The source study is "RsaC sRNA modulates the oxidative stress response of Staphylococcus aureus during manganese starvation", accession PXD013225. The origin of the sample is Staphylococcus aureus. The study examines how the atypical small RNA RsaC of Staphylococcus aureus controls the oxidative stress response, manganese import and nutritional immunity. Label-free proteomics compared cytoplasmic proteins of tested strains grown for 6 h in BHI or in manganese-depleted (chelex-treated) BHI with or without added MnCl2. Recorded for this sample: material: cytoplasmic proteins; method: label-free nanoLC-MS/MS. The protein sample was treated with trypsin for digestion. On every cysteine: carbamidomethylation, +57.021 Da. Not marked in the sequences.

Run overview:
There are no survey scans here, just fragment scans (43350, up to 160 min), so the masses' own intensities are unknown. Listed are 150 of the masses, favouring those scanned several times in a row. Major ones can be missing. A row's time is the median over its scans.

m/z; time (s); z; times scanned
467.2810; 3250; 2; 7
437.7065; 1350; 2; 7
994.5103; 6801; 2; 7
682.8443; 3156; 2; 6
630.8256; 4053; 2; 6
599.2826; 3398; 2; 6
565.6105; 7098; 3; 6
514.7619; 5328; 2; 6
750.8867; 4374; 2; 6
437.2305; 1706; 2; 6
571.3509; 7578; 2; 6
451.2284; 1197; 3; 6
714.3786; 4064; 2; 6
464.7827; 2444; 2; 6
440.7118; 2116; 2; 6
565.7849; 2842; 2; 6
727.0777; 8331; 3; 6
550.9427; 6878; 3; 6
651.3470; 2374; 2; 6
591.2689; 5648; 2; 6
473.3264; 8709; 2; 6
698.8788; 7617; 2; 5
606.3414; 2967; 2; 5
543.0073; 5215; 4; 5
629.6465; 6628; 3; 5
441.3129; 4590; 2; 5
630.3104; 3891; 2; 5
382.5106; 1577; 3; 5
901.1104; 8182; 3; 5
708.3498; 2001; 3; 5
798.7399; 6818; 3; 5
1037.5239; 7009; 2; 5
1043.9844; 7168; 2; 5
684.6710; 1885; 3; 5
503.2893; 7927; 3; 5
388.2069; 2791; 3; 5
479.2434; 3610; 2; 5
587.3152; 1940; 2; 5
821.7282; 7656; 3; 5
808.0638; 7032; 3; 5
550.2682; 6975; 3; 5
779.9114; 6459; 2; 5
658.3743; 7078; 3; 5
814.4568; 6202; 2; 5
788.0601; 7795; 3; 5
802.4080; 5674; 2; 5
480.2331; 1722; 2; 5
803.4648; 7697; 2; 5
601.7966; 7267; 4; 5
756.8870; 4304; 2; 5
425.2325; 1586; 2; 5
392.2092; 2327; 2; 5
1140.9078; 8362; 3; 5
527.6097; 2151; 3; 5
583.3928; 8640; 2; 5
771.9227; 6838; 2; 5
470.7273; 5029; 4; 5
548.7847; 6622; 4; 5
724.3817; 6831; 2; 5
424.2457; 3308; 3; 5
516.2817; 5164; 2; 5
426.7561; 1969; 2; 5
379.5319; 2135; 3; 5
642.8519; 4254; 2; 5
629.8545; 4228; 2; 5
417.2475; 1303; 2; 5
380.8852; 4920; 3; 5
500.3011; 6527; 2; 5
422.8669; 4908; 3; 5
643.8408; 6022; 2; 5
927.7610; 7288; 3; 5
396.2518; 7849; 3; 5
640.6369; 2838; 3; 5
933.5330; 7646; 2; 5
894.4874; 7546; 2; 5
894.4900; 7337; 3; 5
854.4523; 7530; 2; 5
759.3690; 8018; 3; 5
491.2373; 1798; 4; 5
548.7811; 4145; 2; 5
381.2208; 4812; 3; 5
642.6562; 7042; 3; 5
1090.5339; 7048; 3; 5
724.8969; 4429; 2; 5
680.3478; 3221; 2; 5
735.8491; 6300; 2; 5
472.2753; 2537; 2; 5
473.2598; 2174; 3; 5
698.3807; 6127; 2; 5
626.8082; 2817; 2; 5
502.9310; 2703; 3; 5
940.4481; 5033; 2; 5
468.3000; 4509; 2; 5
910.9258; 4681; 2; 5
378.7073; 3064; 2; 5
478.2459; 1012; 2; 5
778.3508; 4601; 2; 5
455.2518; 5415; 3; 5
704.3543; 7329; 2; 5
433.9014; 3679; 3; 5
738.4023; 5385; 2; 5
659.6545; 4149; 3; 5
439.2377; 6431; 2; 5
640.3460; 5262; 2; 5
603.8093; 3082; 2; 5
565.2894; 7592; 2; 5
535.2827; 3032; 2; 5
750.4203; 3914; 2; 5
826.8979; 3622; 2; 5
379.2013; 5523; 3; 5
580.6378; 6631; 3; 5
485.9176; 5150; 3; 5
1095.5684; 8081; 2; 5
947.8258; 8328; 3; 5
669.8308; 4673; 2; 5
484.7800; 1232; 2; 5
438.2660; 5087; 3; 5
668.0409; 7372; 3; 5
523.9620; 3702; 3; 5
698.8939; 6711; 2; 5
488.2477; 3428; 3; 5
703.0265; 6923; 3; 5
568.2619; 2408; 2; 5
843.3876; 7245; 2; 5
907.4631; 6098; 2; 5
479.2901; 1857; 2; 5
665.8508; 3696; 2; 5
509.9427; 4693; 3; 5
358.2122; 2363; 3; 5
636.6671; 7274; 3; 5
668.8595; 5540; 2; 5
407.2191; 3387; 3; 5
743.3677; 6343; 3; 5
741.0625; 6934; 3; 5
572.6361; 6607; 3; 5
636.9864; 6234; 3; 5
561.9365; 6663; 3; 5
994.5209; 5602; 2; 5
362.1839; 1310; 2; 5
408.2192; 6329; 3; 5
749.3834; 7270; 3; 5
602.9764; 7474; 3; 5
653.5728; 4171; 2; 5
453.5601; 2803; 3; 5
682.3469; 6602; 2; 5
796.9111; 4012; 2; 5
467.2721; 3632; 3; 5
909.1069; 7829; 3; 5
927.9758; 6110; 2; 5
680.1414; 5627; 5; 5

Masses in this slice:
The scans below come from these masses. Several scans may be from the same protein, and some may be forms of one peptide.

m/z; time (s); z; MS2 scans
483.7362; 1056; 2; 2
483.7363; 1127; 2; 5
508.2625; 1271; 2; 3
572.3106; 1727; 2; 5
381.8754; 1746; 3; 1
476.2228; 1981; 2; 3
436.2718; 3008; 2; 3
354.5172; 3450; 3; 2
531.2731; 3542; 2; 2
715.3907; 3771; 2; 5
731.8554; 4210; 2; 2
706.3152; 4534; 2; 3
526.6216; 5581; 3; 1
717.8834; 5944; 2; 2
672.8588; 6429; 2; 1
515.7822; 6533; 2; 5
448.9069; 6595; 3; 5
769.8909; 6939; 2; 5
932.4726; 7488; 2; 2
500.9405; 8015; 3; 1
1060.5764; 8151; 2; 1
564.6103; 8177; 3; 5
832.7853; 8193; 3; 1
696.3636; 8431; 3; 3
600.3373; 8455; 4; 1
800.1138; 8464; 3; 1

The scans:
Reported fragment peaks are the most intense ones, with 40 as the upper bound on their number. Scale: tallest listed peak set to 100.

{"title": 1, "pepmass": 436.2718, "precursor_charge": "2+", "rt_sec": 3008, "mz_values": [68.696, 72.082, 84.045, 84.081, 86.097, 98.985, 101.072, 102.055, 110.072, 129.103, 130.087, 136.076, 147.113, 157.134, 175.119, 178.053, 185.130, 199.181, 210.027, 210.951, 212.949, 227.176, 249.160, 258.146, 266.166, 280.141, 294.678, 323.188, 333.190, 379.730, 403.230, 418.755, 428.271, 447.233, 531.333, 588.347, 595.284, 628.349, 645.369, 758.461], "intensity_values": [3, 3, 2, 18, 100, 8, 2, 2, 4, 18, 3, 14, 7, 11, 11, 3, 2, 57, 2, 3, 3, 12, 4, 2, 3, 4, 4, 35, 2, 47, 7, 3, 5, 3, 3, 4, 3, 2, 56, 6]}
Putative IDs:
1) LLGGKVER | high, 99%
Source protein: GMP synthase [glutamine-hydrolyzing] (guaA, P64296)
Labelled peaks:
72.082 → imm(V)
84.045 → imm(E-H2O)
84.081 → imm(K-NH3)
86.097 → imm(L/I)
102.055 → imm(E)
175.119 → y1
199.181 → a2
227.176 → b2
266.166 → y4²⁺
294.678 → y5²⁺
323.188 → y6²⁺
379.730 → y7²⁺
403.230 → y3
588.347 → y5
628.349 → y6-NH3
645.369 → y6

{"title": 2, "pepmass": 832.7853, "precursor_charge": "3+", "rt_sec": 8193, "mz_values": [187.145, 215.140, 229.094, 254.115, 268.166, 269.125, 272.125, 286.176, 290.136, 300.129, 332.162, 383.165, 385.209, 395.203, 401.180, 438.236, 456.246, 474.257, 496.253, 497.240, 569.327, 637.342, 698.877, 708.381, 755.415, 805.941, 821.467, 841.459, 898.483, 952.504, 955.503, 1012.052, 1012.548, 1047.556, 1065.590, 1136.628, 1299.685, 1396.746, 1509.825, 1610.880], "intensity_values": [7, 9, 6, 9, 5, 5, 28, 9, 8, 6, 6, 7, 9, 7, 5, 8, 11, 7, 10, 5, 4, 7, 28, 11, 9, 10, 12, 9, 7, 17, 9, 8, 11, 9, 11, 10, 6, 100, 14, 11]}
Putative IDs:
1) TSTLALNNATLPYALMLANKGYR | high, 99%
Source protein: Alanine dehydrogenase 2 (ald2, Q931P7)
Labelled peaks:
187.145 → internal-TL-CO
215.140 → internal-TL
229.094 → internal-NN
268.166 → internal-TLA-H2O
272.125 → b3-H2O
286.176 → internal-TLA
290.136 → b3
300.129 → internal-NNA
332.162 → internal-PYA
385.209 → b4-H2O
395.203 → y3
401.180 → internal-NNAT
456.246 → b5-H2O
474.257 → b5
569.327 → b6-H2O
637.342 → y5
698.877 → y12²⁺
708.381 → y6
755.415 → y13²⁺
805.941 → y14²⁺
821.467 → y7
841.459 → y15²⁺
898.483 → y16²⁺
952.504 → y8
955.503 → y17²⁺
1012.052 → y18²⁺
1012.548 → y18²⁺ 13C
1047.556 → y19²⁺
1065.590 → y9
1136.628 → y10
1299.685 → y11
1396.746 → y12
1509.825 → y13
1610.880 → y14

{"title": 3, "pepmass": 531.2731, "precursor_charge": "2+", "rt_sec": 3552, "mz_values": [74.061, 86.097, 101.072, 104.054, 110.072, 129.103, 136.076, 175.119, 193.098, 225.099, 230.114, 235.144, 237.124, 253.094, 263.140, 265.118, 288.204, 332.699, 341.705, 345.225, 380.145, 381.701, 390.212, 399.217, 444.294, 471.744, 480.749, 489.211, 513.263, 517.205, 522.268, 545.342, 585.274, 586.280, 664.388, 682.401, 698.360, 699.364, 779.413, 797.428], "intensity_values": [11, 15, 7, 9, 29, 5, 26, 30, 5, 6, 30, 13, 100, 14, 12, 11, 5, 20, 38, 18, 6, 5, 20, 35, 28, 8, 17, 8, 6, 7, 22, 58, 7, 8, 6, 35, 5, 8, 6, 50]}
Putative IDs:
1) TYDHTVGIR | high, 99%
Source protein: GMP synthase [glutamine-hydrolyzing] (guaA, P64296)
Labelled peaks:
74.061 → a1
86.097 → imm(L/I)
110.072 → imm(H)
136.076 → imm(Y)
175.119 → y1
225.099 → internal-DH-CO
237.124 → a2
253.094 → internal-DH
265.118 → b2
288.204 → y2
332.699 → y6-H2O²⁺
341.705 → y6²⁺
345.225 → y3
380.145 → b3
390.212 → y7-H2O²⁺
399.217 → y7²⁺
444.294 → y4
471.744 → y8-H2O²⁺
480.749 → y8²⁺
489.211 → a4
517.205 → b4
522.268 → precursor-H2O²⁺
545.342 → y5
664.388 → y6-H2O
682.401 → y6
779.413 → y7-H2O
797.428 → y7

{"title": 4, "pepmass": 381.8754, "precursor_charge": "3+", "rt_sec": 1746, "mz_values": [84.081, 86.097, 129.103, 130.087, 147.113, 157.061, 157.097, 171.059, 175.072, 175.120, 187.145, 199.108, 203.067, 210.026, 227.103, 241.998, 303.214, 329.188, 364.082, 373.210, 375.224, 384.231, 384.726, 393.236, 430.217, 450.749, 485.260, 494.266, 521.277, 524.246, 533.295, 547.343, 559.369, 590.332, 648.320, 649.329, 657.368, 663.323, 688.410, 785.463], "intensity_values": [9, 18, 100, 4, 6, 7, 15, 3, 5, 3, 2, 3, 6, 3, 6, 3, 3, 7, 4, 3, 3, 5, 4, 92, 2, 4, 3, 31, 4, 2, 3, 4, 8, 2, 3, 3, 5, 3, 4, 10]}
Putative IDs:
1) GVSDPEQKRK | high, 99%
Source protein: GMP synthase [glutamine-hydrolyzing] (guaA, P64296)
Labelled peaks:
84.081 → imm(K-NH3)
129.103 → a2
130.087 → y1-NH3
147.113 → y1
157.097 → b2
175.072 → internal-SD-CO
199.108 → internal-PE-CO
203.067 → internal-SD
227.103 → internal-PE
303.214 → y2
384.231 → y6-H2O²⁺
384.726 → y6-NH3²⁺
393.236 → y6²⁺
450.749 → y7²⁺
485.260 → y8-H2O²⁺
494.266 → y8²⁺
559.369 → y4
688.410 → y5
785.463 → y6

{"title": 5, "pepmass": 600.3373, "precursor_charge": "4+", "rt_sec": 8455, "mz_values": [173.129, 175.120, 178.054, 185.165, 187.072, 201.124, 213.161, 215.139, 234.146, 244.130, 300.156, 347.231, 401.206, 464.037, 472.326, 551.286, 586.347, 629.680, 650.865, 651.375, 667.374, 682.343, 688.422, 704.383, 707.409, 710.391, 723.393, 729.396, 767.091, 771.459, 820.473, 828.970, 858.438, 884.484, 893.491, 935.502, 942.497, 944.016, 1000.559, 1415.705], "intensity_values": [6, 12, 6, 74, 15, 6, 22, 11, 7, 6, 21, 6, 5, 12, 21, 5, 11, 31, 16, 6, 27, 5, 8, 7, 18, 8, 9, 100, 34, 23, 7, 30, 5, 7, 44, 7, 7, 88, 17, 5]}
Putative IDs:
1) VLGEITEDKLEIVRESDAILR | high, 99%
Source protein: GMP synthase [glutamine-hydrolyzing] (guaA, P64296)
Labelled peaks:
175.120 → y1
185.165 → a2
187.072 → internal-GE
213.161 → b2
215.139 → internal-IT
244.130 → internal-DK
300.156 → internal-LGE
401.206 → internal-GEIT
472.326 → y4
586.347 → y10²⁺
629.680 → y16³⁺
650.865 → y11²⁺
667.374 → y17³⁺
704.383 → b19³⁺
707.409 → y12²⁺
710.391 → y18³⁺
729.396 → y19³⁺
767.091 → y20³⁺
771.459 → y13²⁺
828.970 → y14²⁺
884.484 → y15-H2O²⁺
893.491 → y15²⁺
935.502 → y16-NH3²⁺
942.497 → y8-NH3
944.016 → y16²⁺
1000.559 → y17²⁺

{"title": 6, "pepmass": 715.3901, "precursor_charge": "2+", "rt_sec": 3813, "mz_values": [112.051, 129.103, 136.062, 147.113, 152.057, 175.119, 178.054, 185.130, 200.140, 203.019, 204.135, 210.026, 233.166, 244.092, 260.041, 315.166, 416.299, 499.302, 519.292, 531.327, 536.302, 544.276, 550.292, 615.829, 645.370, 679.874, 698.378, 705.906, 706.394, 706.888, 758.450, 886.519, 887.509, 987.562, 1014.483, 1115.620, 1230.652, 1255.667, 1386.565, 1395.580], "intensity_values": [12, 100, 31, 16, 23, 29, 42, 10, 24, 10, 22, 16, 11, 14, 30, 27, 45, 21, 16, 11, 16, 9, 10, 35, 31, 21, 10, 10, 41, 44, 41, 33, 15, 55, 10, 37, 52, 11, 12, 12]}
Putative IDs: unknown

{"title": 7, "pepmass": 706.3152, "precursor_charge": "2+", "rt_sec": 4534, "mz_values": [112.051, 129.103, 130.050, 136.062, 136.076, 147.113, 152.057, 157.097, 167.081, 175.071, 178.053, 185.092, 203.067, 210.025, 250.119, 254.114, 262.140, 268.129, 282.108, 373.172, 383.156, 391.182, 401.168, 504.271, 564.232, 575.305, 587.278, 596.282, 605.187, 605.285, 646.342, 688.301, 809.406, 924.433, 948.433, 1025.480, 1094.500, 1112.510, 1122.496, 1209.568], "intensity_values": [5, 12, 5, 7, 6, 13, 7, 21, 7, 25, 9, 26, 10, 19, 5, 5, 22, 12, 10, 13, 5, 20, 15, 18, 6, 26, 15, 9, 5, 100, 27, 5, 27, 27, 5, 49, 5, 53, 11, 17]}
Putative IDs:
1) DSPSTDYAAIEDK | high, 99%
Source protein: GMP synthase [glutamine-hydrolyzing] (guaA, P64296)
Labelled peaks:
129.103 → y1-H2O
136.076 → imm(Y)
147.113 → y1
157.097 → internal-SP-CO
167.081 → internal-SP-H2O
175.071 → a2
185.092 → internal-SP
203.067 → b2
262.140 → y2
282.108 → b3-H2O
373.172 → y3-H2O
391.182 → y3
401.168 → internal-PSTD
504.271 → y4
564.232 → internal-PSTDY
575.305 → y5
596.282 → y11-H2O²⁺
605.285 → y11²⁺
646.342 → y6
809.406 → y7
924.433 → y8
1025.480 → y9
1094.500 → y10-H2O
1112.510 → y10
1209.568 → y11

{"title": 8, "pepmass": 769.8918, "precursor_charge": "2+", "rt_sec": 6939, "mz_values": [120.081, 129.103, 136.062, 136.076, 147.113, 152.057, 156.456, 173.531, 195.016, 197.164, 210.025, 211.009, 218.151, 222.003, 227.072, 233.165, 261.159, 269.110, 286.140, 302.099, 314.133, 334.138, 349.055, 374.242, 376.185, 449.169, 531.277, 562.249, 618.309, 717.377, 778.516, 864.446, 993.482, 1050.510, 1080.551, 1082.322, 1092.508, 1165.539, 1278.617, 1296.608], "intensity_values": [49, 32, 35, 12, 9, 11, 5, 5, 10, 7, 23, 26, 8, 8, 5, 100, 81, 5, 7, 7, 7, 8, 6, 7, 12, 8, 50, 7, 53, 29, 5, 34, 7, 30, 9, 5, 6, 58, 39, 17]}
Putative IDs: no peptide assigned

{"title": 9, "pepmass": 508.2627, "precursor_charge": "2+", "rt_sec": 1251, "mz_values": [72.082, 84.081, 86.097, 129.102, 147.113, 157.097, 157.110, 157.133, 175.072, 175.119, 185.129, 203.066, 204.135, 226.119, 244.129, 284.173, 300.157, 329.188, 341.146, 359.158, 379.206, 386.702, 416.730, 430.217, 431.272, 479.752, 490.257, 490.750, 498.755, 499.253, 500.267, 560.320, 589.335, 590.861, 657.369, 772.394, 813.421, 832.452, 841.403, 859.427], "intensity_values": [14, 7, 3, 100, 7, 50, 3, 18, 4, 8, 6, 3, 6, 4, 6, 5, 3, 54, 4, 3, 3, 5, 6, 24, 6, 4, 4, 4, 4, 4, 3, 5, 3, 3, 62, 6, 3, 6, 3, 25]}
Compared with scan 4, the neutral mass is about 128.09 Da lighter. Shared peaks include that scan's b2. Shifted by that mass, divided by the ion's charge: that scan's y2 to 175.119 (y1 here), y4 to 431.272 (y3 here), y5 to 560.320 (y4 here), y6 to 657.369 (y5 here), y6²⁺ to 329.188 (y5²⁺ here).
Putative IDs:
1) GVSDPEQKR | high, 99%
Source protein: GMP synthase [glutamine-hydrolyzing] (guaA, P64296)
Labelled peaks:
72.082 → imm(V)
84.081 → imm(K-NH3)
129.102 → a2
157.097 → b2
157.110 → y1-H2O
175.072 → internal-SD-CO
175.119 → y1
203.066 → internal-SD
226.119 → b3-H2O
244.129 → b3
329.188 → y5²⁺
341.146 → b4-H2O
359.158 → b4
386.702 → y6²⁺
430.217 → y7²⁺
431.272 → y3
479.752 → y8²⁺
499.253 → precursor-H2O²⁺
560.320 → y4
657.369 → y5
772.394 → y6
841.403 → b8
859.427 → y7

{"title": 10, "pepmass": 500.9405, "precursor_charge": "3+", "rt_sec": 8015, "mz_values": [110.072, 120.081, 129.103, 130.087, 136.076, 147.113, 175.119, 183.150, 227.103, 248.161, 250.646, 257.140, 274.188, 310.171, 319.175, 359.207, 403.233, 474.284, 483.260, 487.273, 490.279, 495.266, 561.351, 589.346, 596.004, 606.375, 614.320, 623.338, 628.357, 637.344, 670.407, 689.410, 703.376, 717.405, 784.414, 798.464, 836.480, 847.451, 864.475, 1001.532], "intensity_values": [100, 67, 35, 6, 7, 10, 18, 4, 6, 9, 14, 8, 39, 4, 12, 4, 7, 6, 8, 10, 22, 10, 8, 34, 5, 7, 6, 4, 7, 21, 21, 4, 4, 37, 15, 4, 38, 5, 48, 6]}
Putative IDs:
1) RIYGVQFHPEVR | high, 99%
Source protein: GMP synthase [glutamine-hydrolyzing] (guaA, P64296)
Labelled peaks:
110.072 → imm(H)
120.081 → imm(F)
136.076 → imm(Y)
175.119 → y1
227.103 → internal-PE
250.646 → y4²⁺
274.188 → y2
310.171 → y5-H2O²⁺
319.175 → y5²⁺
359.207 → b6²⁺
403.233 → y3
483.260 → y4-NH3
490.279 → b4
495.266 → precursor-NH3³⁺
561.351 → a5
589.346 → b5
614.320 → b10²⁺
637.344 → y5
689.410 → a6
717.405 → b6
784.414 → y6
836.480 → a7
847.451 → b7-NH3
864.475 → b7
1001.532 → b8

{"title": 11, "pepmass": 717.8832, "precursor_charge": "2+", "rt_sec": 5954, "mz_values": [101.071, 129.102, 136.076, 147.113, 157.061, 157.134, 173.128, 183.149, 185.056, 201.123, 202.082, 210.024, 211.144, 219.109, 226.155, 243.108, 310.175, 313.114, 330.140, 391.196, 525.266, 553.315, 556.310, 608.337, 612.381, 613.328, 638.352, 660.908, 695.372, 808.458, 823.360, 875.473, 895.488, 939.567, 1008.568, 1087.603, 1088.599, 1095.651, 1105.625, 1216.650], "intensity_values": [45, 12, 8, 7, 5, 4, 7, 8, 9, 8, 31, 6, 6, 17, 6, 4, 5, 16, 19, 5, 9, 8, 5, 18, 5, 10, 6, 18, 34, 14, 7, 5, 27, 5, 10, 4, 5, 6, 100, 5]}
Putative IDs:
1) SNQPLSLGLNTYK | high, 99%
Source protein: Alanine dehydrogenase 2 (ald2, Q931P7)
Labelled peaks:
101.071 → imm(Q)
129.102 → y1-H2O
136.076 → imm(Y)
147.113 → y1
173.128 → internal-LS-CO
183.149 → internal-PL-CO
185.056 → b2-NH3
201.123 → internal-LS
202.082 → b2
211.144 → internal-PL
243.108 → internal-NQ
310.175 → y2
313.114 → b3-NH3
330.140 → b3
525.266 → y4
553.315 → y10²⁺
608.337 → y11-H2O²⁺
638.352 → y5
695.372 → y6
808.458 → y7
895.488 → y8
1008.568 → y9
1087.603 → y10-H2O
1088.599 → y10-NH3
1105.625 → y10
1216.650 → y11-NH3

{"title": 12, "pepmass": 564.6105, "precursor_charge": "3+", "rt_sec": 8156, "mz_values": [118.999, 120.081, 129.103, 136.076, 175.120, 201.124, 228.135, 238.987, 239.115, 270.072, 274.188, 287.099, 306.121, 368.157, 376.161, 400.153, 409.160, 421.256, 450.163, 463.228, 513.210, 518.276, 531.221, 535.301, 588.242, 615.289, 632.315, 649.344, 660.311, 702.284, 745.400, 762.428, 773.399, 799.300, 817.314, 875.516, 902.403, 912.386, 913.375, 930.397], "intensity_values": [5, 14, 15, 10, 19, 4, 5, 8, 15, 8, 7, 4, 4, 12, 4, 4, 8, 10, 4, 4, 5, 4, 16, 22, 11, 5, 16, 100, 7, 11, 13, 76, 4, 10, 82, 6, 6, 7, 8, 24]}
Putative IDs:
1) HTEYGNDLLNNFVR | high, 99%
Source protein: GMP synthase [glutamine-hydrolyzing] (guaA, P64296)
Labelled peaks:
120.081 → imm(F)
136.076 → imm(Y)
175.120 → y1
228.135 → internal-LN
239.115 → b2
274.188 → y2
287.099 → internal-GND
368.157 → b3
376.161 → internal-NNF
400.153 → b7-H2O²⁺
409.160 → b7²⁺
421.256 → y3
450.163 → internal-YGND
513.210 → b4-H2O
518.276 → y4-NH3
531.221 → b4
535.301 → y4
588.242 → b5
632.315 → y5-NH3
649.344 → y5
702.284 → b6
745.400 → y6-NH3
762.428 → y6
799.300 → b7-H2O
817.314 → b7
875.516 → y7
902.403 → a8
912.386 → b8-H2O
913.375 → b8-NH3
930.397 → b8

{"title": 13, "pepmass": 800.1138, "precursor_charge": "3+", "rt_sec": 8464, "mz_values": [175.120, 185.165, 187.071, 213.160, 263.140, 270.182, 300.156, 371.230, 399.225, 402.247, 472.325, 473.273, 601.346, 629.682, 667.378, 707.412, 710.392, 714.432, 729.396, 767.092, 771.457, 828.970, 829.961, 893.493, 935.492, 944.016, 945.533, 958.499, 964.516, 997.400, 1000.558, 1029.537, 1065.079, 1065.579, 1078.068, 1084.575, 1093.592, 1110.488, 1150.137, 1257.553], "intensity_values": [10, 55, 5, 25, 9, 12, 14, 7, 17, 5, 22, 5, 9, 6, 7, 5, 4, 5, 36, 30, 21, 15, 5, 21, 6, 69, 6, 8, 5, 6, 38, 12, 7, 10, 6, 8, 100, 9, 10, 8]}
The same neutral mass as scan 5, in a different charge state and at about the same time. The peaks in common include scan 5's y13²⁺, y14²⁺, y15²⁺, y16²⁺, y17²⁺, y18³⁺, y19³⁺ and y20³⁺.
Putative IDs:
1) VLGEITEDKLEIVRESDAILR | high, 99%
Source protein: GMP synthase [glutamine-hydrolyzing] (guaA, P64296)
Labelled peaks:
175.120 → y1
185.165 → a2
187.071 → internal-GE
213.160 → b2
270.182 → b3
300.156 → internal-LGE
371.230 → a4
399.225 → b4
472.325 → y4
707.412 → y12²⁺
710.392 → y18³⁺
729.396 → y19³⁺
767.092 → y20³⁺
771.457 → y13²⁺
828.970 → y14²⁺
893.493 → y15²⁺
944.016 → y16²⁺
1000.558 → y17²⁺
1065.079 → y18²⁺
1065.579 → y18²⁺ 13C
1084.575 → y19-H2O²⁺
1093.592 → y19²⁺
1150.137 → y20²⁺

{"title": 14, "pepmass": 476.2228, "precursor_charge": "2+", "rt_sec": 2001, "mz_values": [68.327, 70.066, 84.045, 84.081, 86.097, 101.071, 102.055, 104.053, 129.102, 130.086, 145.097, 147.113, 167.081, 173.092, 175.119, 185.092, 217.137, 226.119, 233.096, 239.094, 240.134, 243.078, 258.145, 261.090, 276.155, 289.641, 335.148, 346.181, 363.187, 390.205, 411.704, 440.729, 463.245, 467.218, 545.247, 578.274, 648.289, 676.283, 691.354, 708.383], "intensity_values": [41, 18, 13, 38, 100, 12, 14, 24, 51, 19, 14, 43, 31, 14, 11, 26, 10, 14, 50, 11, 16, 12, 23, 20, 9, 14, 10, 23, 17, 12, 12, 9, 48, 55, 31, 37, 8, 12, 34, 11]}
Putative IDs:
1) TMWTQER | very low, 30%
2) TYTYFEK | very low, 10%
3) none of these | low, 60%
More than one sequence is compatible with the scan.
Source protein: DegT/DnrJ/EryC1/StrS aminotransferase (LB359_12570, A0AAW4Y955), if the peptide is right
Labelled peaks, assuming the first:
84.045 → imm(E-H2O)
101.071 → imm(Q)
102.055 → imm(E)
104.053 → imm(M)
175.119 → y1
233.096 → b2
467.218 → precursor-H2O²⁺
648.289 → b5

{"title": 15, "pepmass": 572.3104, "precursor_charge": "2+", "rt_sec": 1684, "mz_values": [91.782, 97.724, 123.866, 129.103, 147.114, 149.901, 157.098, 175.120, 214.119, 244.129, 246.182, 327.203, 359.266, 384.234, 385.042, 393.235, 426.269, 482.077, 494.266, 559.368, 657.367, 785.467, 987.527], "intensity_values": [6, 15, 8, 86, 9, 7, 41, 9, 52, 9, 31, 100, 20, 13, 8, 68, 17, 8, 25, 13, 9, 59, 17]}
Same neutral mass as scan 4, at another charge. Shared peaks include scan 4's b2, y1, y4, y6, y6²⁺ and y8²⁺.
Putative IDs:
1) GVSDPEQKRK | high, 99%
Source protein: GMP synthase [glutamine-hydrolyzing] (guaA, P64296)
Labelled peaks:
129.103 → a2
147.114 → y1
157.098 → b2
244.129 → b3
384.234 → y6-H2O²⁺
393.235 → y6²⁺
494.266 → y8²⁺
559.368 → y4
785.467 → y6
987.527 → y8

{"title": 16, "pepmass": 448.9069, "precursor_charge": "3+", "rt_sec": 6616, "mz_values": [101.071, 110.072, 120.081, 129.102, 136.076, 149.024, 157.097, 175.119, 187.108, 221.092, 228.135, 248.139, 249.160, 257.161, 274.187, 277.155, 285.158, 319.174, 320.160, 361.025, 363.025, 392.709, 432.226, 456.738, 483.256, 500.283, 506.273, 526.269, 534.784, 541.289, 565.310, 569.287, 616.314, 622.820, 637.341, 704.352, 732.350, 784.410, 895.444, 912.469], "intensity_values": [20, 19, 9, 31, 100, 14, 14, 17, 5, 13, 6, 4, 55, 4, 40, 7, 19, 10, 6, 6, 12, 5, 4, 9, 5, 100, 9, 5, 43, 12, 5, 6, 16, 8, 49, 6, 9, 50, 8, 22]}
Relative to scan 10, this peptide measures about 156.10 Da lighter. Recurring here: that scan's y1, y2, y5, y5²⁺ and y6.
Putative IDs:
1) IYGVQFHPEVR | high, 99%
Source protein: GMP synthase [glutamine-hydrolyzing] (guaA, P64296)
Labelled peaks:
101.071 → imm(Q)
110.072 → imm(H)
120.081 → imm(F)
129.102 → internal-GV-CO
136.076 → imm(Y)
157.097 → internal-GV
175.119 → y1
221.092 → internal-YG
228.135 → internal-VQ
249.160 → a2
257.161 → y2-NH3
274.187 → y2
277.155 → b2
285.158 → internal-GVQ
319.174 → y5²⁺
320.160 → internal-YGV
392.709 → y6²⁺
432.226 → internal-GVQF
456.738 → y7²⁺
483.256 → y4-NH3
500.283 → y4
506.273 → y8²⁺
526.269 → y9-NH3²⁺
534.784 → y9²⁺
616.314 → y10²⁺
637.341 → y5
784.410 → y6
895.444 → y7-NH3
912.469 → y7

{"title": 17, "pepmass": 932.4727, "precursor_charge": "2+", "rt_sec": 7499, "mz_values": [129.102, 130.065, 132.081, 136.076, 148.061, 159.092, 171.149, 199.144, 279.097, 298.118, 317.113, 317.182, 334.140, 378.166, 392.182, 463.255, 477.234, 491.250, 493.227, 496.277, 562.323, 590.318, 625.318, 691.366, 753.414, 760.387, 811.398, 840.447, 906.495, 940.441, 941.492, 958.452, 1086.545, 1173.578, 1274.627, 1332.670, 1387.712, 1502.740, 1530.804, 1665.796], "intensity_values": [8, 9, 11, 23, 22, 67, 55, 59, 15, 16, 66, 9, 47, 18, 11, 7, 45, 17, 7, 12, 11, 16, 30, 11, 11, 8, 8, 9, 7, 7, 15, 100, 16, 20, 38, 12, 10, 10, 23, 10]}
Putative IDs:
1) VVYDITSKPPSTIEWE | high, 99%
Source protein: GMP synthase [glutamine-hydrolyzing] (guaA, P64296)
Labelled peaks:
136.076 → imm(Y)
148.061 → y1
159.092 → imm(W)
171.149 → a2
199.144 → b2
279.097 → internal-YD
317.182 → internal-TSK
334.140 → y2
378.166 → internal-VYD
392.182 → internal-YDI
477.234 → b4
491.250 → internal-VYDI
493.227 → internal-YDIT
496.277 → internal-PPSTI
562.323 → a5
590.318 → b5
625.318 → internal-PPSTIE
691.366 → b6
760.387 → b7-H2O
906.495 → b8
940.441 → y8-H2O
958.452 → y8
1086.545 → y9
1173.578 → y10
1274.627 → y11
1387.712 → y12
1502.740 → y13
1530.804 → b14
1665.796 → y14

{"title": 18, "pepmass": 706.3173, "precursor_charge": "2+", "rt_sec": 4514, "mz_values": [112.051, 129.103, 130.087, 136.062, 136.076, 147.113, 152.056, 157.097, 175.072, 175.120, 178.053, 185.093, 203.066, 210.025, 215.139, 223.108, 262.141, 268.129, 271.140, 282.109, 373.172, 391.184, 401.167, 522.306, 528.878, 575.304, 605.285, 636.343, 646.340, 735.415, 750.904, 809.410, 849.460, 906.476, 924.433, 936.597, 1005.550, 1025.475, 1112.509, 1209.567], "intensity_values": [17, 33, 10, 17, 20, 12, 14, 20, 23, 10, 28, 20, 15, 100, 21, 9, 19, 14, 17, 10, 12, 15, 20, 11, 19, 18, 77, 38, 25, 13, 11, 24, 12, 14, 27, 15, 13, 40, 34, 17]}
The same precursor as scan 7 and at about the same time. Recurring here: scan 7's y5, y6, y7, y8, y9, y10, y11 and y11²⁺.
Putative IDs:
1) DSPSTDYAAIEDK | high, 99%
Source protein: GMP synthase [glutamine-hydrolyzing] (guaA, P64296)
Labelled peaks:
129.103 → y1-H2O
130.087 → y1-NH3
136.076 → imm(Y)
147.113 → y1
157.097 → internal-SP-CO
175.072 → a2
185.093 → internal-SP
203.066 → b2
262.141 → y2
282.109 → b3-H2O
373.172 → y3-H2O
391.184 → y3
401.167 → internal-PSTD
575.304 → y5
605.285 → y11²⁺
646.340 → y6
809.410 → y7
924.433 → y8
1025.475 → y9
1112.509 → y10
1209.567 → y11

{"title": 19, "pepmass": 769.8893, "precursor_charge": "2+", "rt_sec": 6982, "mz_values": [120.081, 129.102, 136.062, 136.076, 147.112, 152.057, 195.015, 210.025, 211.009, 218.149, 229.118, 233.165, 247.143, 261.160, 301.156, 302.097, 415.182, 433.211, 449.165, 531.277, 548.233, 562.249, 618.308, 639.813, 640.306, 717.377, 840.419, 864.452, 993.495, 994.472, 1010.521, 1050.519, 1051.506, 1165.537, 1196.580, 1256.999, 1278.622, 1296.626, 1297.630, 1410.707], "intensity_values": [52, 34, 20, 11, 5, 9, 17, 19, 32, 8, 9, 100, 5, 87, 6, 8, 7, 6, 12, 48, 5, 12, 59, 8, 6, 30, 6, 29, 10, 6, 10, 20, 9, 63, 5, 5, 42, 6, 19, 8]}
Putative IDs: unassigned

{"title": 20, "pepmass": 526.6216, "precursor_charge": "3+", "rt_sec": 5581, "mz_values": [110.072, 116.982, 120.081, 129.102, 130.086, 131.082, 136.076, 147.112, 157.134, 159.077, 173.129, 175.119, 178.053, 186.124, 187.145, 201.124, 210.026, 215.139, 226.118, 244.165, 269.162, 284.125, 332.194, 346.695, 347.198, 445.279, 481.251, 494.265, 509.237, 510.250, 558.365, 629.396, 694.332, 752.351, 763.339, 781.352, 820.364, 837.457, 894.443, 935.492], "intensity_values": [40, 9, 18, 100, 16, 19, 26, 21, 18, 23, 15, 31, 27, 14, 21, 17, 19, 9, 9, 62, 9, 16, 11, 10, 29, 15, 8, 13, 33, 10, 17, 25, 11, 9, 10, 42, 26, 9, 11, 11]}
Putative IDs:
1) ANEREYGKAIINAK with an M+1 precursor | high, 99%
Source protein: GMP synthase [glutamine-hydrolyzing] (guaA, P64296)
Labelled peaks:
129.102 → y1-H2O
130.086 → y1-NH3
136.076 → imm(Y)
147.112 → y1
201.124 → y2-NH3
332.194 → y3
445.279 → y4
510.250 → b9²⁺
558.365 → y5
629.396 → y6
763.339 → b6
820.364 → b7

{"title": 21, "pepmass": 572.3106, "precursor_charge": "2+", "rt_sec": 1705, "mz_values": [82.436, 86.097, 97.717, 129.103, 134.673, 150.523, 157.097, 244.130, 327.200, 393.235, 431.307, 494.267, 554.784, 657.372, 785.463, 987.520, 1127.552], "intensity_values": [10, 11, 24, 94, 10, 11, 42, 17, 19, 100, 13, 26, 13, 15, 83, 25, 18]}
The same precursor as scan 15 and at about the same time. The peaks in common include that scan's b2, b3, y6, y6²⁺, y8 and y8²⁺.
Putative IDs:
1) GVSDPEQKRK | fairly high, 90%
Source protein: GMP synthase [glutamine-hydrolyzing] (guaA, P64296)
Labelled peaks:
129.103 → a2
157.097 → b2
244.130 → b3
393.235 → y6²⁺
431.307 → y3
494.267 → y8²⁺
785.463 → y6
987.520 → y8

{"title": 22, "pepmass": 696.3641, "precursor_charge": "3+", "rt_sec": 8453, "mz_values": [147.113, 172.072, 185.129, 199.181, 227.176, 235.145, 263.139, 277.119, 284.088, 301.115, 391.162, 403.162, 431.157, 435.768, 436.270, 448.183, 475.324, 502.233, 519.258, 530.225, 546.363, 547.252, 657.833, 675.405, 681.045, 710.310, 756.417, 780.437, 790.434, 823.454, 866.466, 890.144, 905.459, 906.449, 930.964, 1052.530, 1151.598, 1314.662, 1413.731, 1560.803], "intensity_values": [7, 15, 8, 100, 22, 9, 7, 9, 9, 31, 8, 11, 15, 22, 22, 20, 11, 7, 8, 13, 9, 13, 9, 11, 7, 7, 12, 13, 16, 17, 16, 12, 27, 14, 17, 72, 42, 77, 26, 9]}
Putative IDs:
1) IIGNEFVYVFDDEASKLK | high, 99%
Source protein: GMP synthase [glutamine-hydrolyzing] (guaA, P64296)
Labelled peaks:
147.113 → y1
172.072 → internal-GN
199.181 → a2
227.176 → b2
235.145 → internal-VY-CO
263.139 → internal-VY
277.119 → internal-EF
301.115 → internal-GNE
391.162 → internal-NEF
448.183 → internal-GNEF
475.324 → y4
546.363 → y5
657.833 → y11²⁺
675.405 → y6
790.434 → y7
905.459 → y8
930.964 → y16²⁺
1052.530 → y9
1151.598 → y10
1314.662 → y11
1413.731 → y12
1560.803 → y13

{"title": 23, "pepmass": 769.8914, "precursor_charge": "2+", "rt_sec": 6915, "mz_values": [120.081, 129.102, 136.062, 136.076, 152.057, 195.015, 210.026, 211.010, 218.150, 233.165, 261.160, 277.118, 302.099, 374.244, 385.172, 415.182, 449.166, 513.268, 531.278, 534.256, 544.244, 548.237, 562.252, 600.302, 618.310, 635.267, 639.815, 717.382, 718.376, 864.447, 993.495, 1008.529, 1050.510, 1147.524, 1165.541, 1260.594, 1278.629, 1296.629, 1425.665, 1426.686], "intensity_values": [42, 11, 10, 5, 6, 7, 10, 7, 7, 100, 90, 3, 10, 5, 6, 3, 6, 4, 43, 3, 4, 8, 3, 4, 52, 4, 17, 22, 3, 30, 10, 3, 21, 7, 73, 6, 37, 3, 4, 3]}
Putative IDs: unassigned

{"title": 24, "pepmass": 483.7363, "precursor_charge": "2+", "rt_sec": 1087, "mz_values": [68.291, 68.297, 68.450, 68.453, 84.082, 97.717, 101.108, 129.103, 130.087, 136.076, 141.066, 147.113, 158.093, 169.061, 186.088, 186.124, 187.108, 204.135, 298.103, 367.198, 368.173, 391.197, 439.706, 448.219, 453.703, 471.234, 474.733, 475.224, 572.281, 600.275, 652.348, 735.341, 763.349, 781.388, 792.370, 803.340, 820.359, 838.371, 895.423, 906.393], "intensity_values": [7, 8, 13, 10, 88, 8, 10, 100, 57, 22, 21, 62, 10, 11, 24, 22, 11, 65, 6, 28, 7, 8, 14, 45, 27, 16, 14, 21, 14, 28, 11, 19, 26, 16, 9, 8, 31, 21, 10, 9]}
Putative IDs:
1) ANEREYGK | high, 99%
Source protein: GMP synthase [glutamine-hydrolyzing] (guaA, P64296)
Labelled peaks:
84.082 → imm(K-NH3)
101.108 → imm(K)
129.103 → y1-H2O
130.087 → y1-NH3
136.076 → imm(Y)
147.113 → y1
158.093 → a2
169.061 → b2-NH3
186.088 → b2
186.124 → y2-H2O
187.108 → y2-NH3
204.135 → y2
298.103 → b3-NH3
367.198 → y3
391.197 → y6²⁺
439.706 → y7-NH3²⁺
448.219 → y7²⁺
471.234 → b4
474.733 → precursor-H2O²⁺
475.224 → precursor-NH3²⁺
572.281 → a5
600.275 → b5
652.348 → y5
735.341 → a6
763.349 → b6
781.388 → y6
792.370 → a7
803.340 → b7-NH3
820.359 → b7
895.423 → y7

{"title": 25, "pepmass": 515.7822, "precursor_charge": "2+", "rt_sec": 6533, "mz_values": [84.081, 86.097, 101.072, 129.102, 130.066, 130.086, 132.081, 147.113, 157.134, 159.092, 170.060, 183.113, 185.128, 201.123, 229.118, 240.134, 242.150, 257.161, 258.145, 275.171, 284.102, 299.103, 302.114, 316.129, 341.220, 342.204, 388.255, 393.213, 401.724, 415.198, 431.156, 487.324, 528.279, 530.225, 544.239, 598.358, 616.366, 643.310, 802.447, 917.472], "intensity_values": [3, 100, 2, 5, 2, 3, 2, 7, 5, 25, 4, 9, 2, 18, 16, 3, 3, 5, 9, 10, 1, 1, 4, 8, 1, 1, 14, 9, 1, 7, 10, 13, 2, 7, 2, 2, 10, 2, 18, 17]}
Putative IDs:
1) IDWEVLQK | high, 99%
Source protein: GMP synthase [glutamine-hydrolyzing] (guaA, P64296)
Labelled peaks:
84.081 → imm(K-NH3)
86.097 → imm(L/I)
101.072 → imm(Q)
129.102 → y1-H2O
130.086 → y1-NH3
147.113 → y1
159.092 → imm(W)
201.123 → a2
229.118 → b2
242.150 → internal-LQ
257.161 → y2-H2O
258.145 → y2-NH3
275.171 → y2
302.114 → internal-DW
316.129 → internal-WE
341.220 → internal-VLQ
342.204 → internal-EVL
388.255 → y3
393.213 → y6-NH3²⁺
401.724 → y6²⁺
415.198 → b3
431.156 → internal-DWE
487.324 → y4
528.279 → internal-WEVL
530.225 → internal-DWEV
544.239 → b4
598.358 → y5-H2O
616.366 → y5
643.310 → b5
802.447 → y6
917.472 → y7

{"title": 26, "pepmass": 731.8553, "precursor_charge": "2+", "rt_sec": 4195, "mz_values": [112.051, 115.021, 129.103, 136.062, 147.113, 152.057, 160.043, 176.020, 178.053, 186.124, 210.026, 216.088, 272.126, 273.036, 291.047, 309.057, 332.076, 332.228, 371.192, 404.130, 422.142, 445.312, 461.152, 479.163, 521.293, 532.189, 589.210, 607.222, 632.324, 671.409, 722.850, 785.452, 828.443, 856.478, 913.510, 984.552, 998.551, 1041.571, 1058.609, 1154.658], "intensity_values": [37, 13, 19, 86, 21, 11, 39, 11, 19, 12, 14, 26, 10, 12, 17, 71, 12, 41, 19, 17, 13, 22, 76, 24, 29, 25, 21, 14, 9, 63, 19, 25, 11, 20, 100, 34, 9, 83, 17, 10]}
Putative IDs: none found

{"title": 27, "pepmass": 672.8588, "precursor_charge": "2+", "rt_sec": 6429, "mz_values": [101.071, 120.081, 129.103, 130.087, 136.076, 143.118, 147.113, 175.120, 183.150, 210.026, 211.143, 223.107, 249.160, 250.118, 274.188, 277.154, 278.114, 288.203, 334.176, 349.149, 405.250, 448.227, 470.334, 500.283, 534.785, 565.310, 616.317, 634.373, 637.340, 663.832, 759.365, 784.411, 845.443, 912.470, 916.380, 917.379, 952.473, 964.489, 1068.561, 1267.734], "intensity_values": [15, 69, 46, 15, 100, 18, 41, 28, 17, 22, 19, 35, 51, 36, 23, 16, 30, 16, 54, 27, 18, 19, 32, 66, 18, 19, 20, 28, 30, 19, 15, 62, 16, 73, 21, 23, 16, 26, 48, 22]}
The same neutral mass as scan 16, in a different charge state, but 3 min earlier. Shared peaks include that scan's y1, y2, y4, y5, y6, y7, y9²⁺ and y10²⁺.
Putative IDs:
1) IYGVQFHPEVR | high, 99%
Source protein: GMP synthase [glutamine-hydrolyzing] (guaA, P64296)
Labelled peaks:
101.071 → imm(Q)
120.081 → imm(F)
136.076 → imm(Y)
175.120 → y1
249.160 → a2
274.188 → y2
277.154 → b2
334.176 → b3
448.227 → y7-NH3²⁺
500.283 → y4
534.785 → y9²⁺
616.317 → y10²⁺
637.340 → y5
784.411 → y6
912.470 → y7
1068.561 → y9

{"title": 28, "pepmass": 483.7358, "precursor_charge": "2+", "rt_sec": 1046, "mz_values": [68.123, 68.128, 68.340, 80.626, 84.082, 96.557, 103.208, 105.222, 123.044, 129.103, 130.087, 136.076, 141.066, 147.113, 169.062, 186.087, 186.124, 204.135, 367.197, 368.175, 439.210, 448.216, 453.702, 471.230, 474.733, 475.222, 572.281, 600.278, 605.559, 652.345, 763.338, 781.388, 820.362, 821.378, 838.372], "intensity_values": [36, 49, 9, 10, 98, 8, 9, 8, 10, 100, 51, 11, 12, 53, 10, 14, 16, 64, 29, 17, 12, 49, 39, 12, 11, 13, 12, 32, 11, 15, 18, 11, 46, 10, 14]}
Same precursor as scan 24. Recurring here: scan 24's b6, b7, y1, y2, y3, y5, y6 and y7²⁺.
Putative IDs:
1) ANEREYGK | high, 99%
Source protein: GMP synthase [glutamine-hydrolyzing] (guaA, P64296)
Labelled peaks:
84.082 → imm(K-NH3)
129.103 → y1-H2O
130.087 → y1-NH3
136.076 → imm(Y)
147.113 → y1
169.062 → b2-NH3
186.087 → b2
186.124 → y2-H2O
204.135 → y2
367.197 → y3
439.210 → y7-H2O²⁺
448.216 → y7²⁺
471.230 → b4
474.733 → precursor-H2O²⁺
475.222 → precursor-NH3²⁺
572.281 → a5
600.278 → b5
652.345 → y5
763.338 → b6
781.388 → y6
820.362 → b7

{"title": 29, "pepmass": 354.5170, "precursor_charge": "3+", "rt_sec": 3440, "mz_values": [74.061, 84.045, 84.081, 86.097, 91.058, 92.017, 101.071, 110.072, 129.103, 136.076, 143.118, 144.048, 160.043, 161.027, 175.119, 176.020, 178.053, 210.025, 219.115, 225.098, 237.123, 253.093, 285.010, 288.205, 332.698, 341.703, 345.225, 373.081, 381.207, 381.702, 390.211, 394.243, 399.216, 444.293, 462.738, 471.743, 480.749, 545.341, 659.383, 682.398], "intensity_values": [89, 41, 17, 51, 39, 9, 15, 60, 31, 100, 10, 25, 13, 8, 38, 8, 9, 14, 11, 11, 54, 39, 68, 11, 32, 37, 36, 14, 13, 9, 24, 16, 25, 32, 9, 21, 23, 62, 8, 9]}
Same neutral mass as scan 3, in a different charge state, but 2 min earlier. Recurring here: that scan's y2, y3, y4, y5, y6, y6²⁺, y7²⁺ and y8²⁺.
Putative IDs:
1) TYDHTVGIR | high, 99%
Source protein: GMP synthase [glutamine-hydrolyzing] (guaA, P64296)
Labelled peaks:
74.061 → a1
86.097 → imm(L/I)
110.072 → imm(H)
136.076 → imm(Y)
175.119 → y1
225.098 → internal-DH-CO
237.123 → a2
253.093 → internal-DH
288.205 → y2
332.698 → y6-H2O²⁺
341.703 → y6²⁺
345.225 → y3
390.211 → y7-H2O²⁺
399.216 → y7²⁺
444.293 → y4
471.743 → y8-H2O²⁺
480.749 → y8²⁺
545.341 → y5
682.398 → y6

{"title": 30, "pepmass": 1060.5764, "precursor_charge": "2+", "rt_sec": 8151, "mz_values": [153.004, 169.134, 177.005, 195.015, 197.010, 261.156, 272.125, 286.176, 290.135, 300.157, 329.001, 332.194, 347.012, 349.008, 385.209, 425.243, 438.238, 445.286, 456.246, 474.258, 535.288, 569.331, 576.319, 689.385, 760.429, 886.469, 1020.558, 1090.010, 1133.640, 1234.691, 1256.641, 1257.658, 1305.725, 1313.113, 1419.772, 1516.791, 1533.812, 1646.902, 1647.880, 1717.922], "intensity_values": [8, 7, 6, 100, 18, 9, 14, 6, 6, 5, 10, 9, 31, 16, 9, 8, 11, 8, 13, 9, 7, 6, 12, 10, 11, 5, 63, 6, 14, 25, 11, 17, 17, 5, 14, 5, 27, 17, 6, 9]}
Relative to scan 2, the neutral mass is about 376.20 Da lighter. Recurring here: that scan's b3 and b5. Shifted by that mass: that scan's y6 to 332.194 (y3 here), y8 to 576.319 (y5 here), y12 to 1020.558 (y9 here), y13 to 1133.640 (y10 here), y14 to 1234.691 (y11 here).
Putative IDs:
1) TSTLALNNATLPYALMLANK | high, 99%
Source protein: Alanine dehydrogenase 2 (ald2, Q931P7)
Labelled peaks:
261.156 → y2
272.125 → b3-H2O
286.176 → internal-TLA
290.135 → b3
332.194 → y3
385.209 → b4-H2O
456.246 → b5-H2O
474.258 → b5
569.331 → b6-H2O
576.319 → y5
886.469 → b9
1020.558 → y9
1133.640 → y10
1234.691 → y11
1305.725 → y12
1419.772 → y13
1516.791 → y14-NH3
1533.812 → y14
1646.902 → y15
1717.922 → y16

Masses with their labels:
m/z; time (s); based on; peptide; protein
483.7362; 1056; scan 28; ANEREYGK; guaA
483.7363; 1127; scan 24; ANEREYGK; guaA
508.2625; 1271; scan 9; GVSDPEQKR; guaA
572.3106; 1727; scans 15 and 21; GVSDPEQKRK; guaA
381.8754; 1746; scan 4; GVSDPEQKRK; guaA
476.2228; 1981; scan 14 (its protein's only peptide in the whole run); TMWTQER (only a guess); DegT/DnrJ/EryC1/StrS aminotransferase (A0AAW4Y955), if the peptide is right (rests on one peptide)
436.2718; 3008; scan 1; LLGGKVER; guaA
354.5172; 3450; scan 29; TYDHTVGIR; guaA
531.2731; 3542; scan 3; TYDHTVGIR; guaA
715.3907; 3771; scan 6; unassigned; -
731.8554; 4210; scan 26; unassigned; -
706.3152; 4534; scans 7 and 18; DSPSTDYAAIEDK; guaA
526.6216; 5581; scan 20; ANEREYGKAIINAK with an M+1 precursor; guaA
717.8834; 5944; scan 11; SNQPLSLGLNTYK; ald2
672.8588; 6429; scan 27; IYGVQFHPEVR; guaA
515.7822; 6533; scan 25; IDWEVLQK; guaA
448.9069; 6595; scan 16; IYGVQFHPEVR; guaA
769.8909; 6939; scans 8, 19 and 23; unassigned; -
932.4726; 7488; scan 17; VVYDITSKPPSTIEWE; guaA
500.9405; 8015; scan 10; RIYGVQFHPEVR; guaA
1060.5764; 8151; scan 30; TSTLALNNATLPYALMLANK; ald2
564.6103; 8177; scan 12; HTEYGNDLLNNFVR; guaA
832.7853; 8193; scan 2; TSTLALNNATLPYALMLANKGYR; ald2
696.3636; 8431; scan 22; IIGNEFVYVFDDEASKLK; guaA
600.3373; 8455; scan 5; VLGEITEDKLEIVRESDAILR; guaA
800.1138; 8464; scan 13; VLGEITEDKLEIVRESDAILR; guaA

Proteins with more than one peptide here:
- Scans 1, 3, 4, 5, 7, 9, 10, 12, 13, 15, 16, 17, 18, 20, 21, 22, 24, 25, 27, 28 and 29: 14 peptides of GMP synthase [glutamine-hydrolyzing] (guaA, P64296). These scans cover residues 95-116, 150-162, 165-190, 291-318, 400-420, 453-461, 476-483 and 498-513 of its 513 residues.
- Scans 2, 11 and 30: 3 peptides of Alanine dehydrogenase 2 (ald2, Q931P7). These scans cover residues 308-330 and 335-347 of its 372 residues.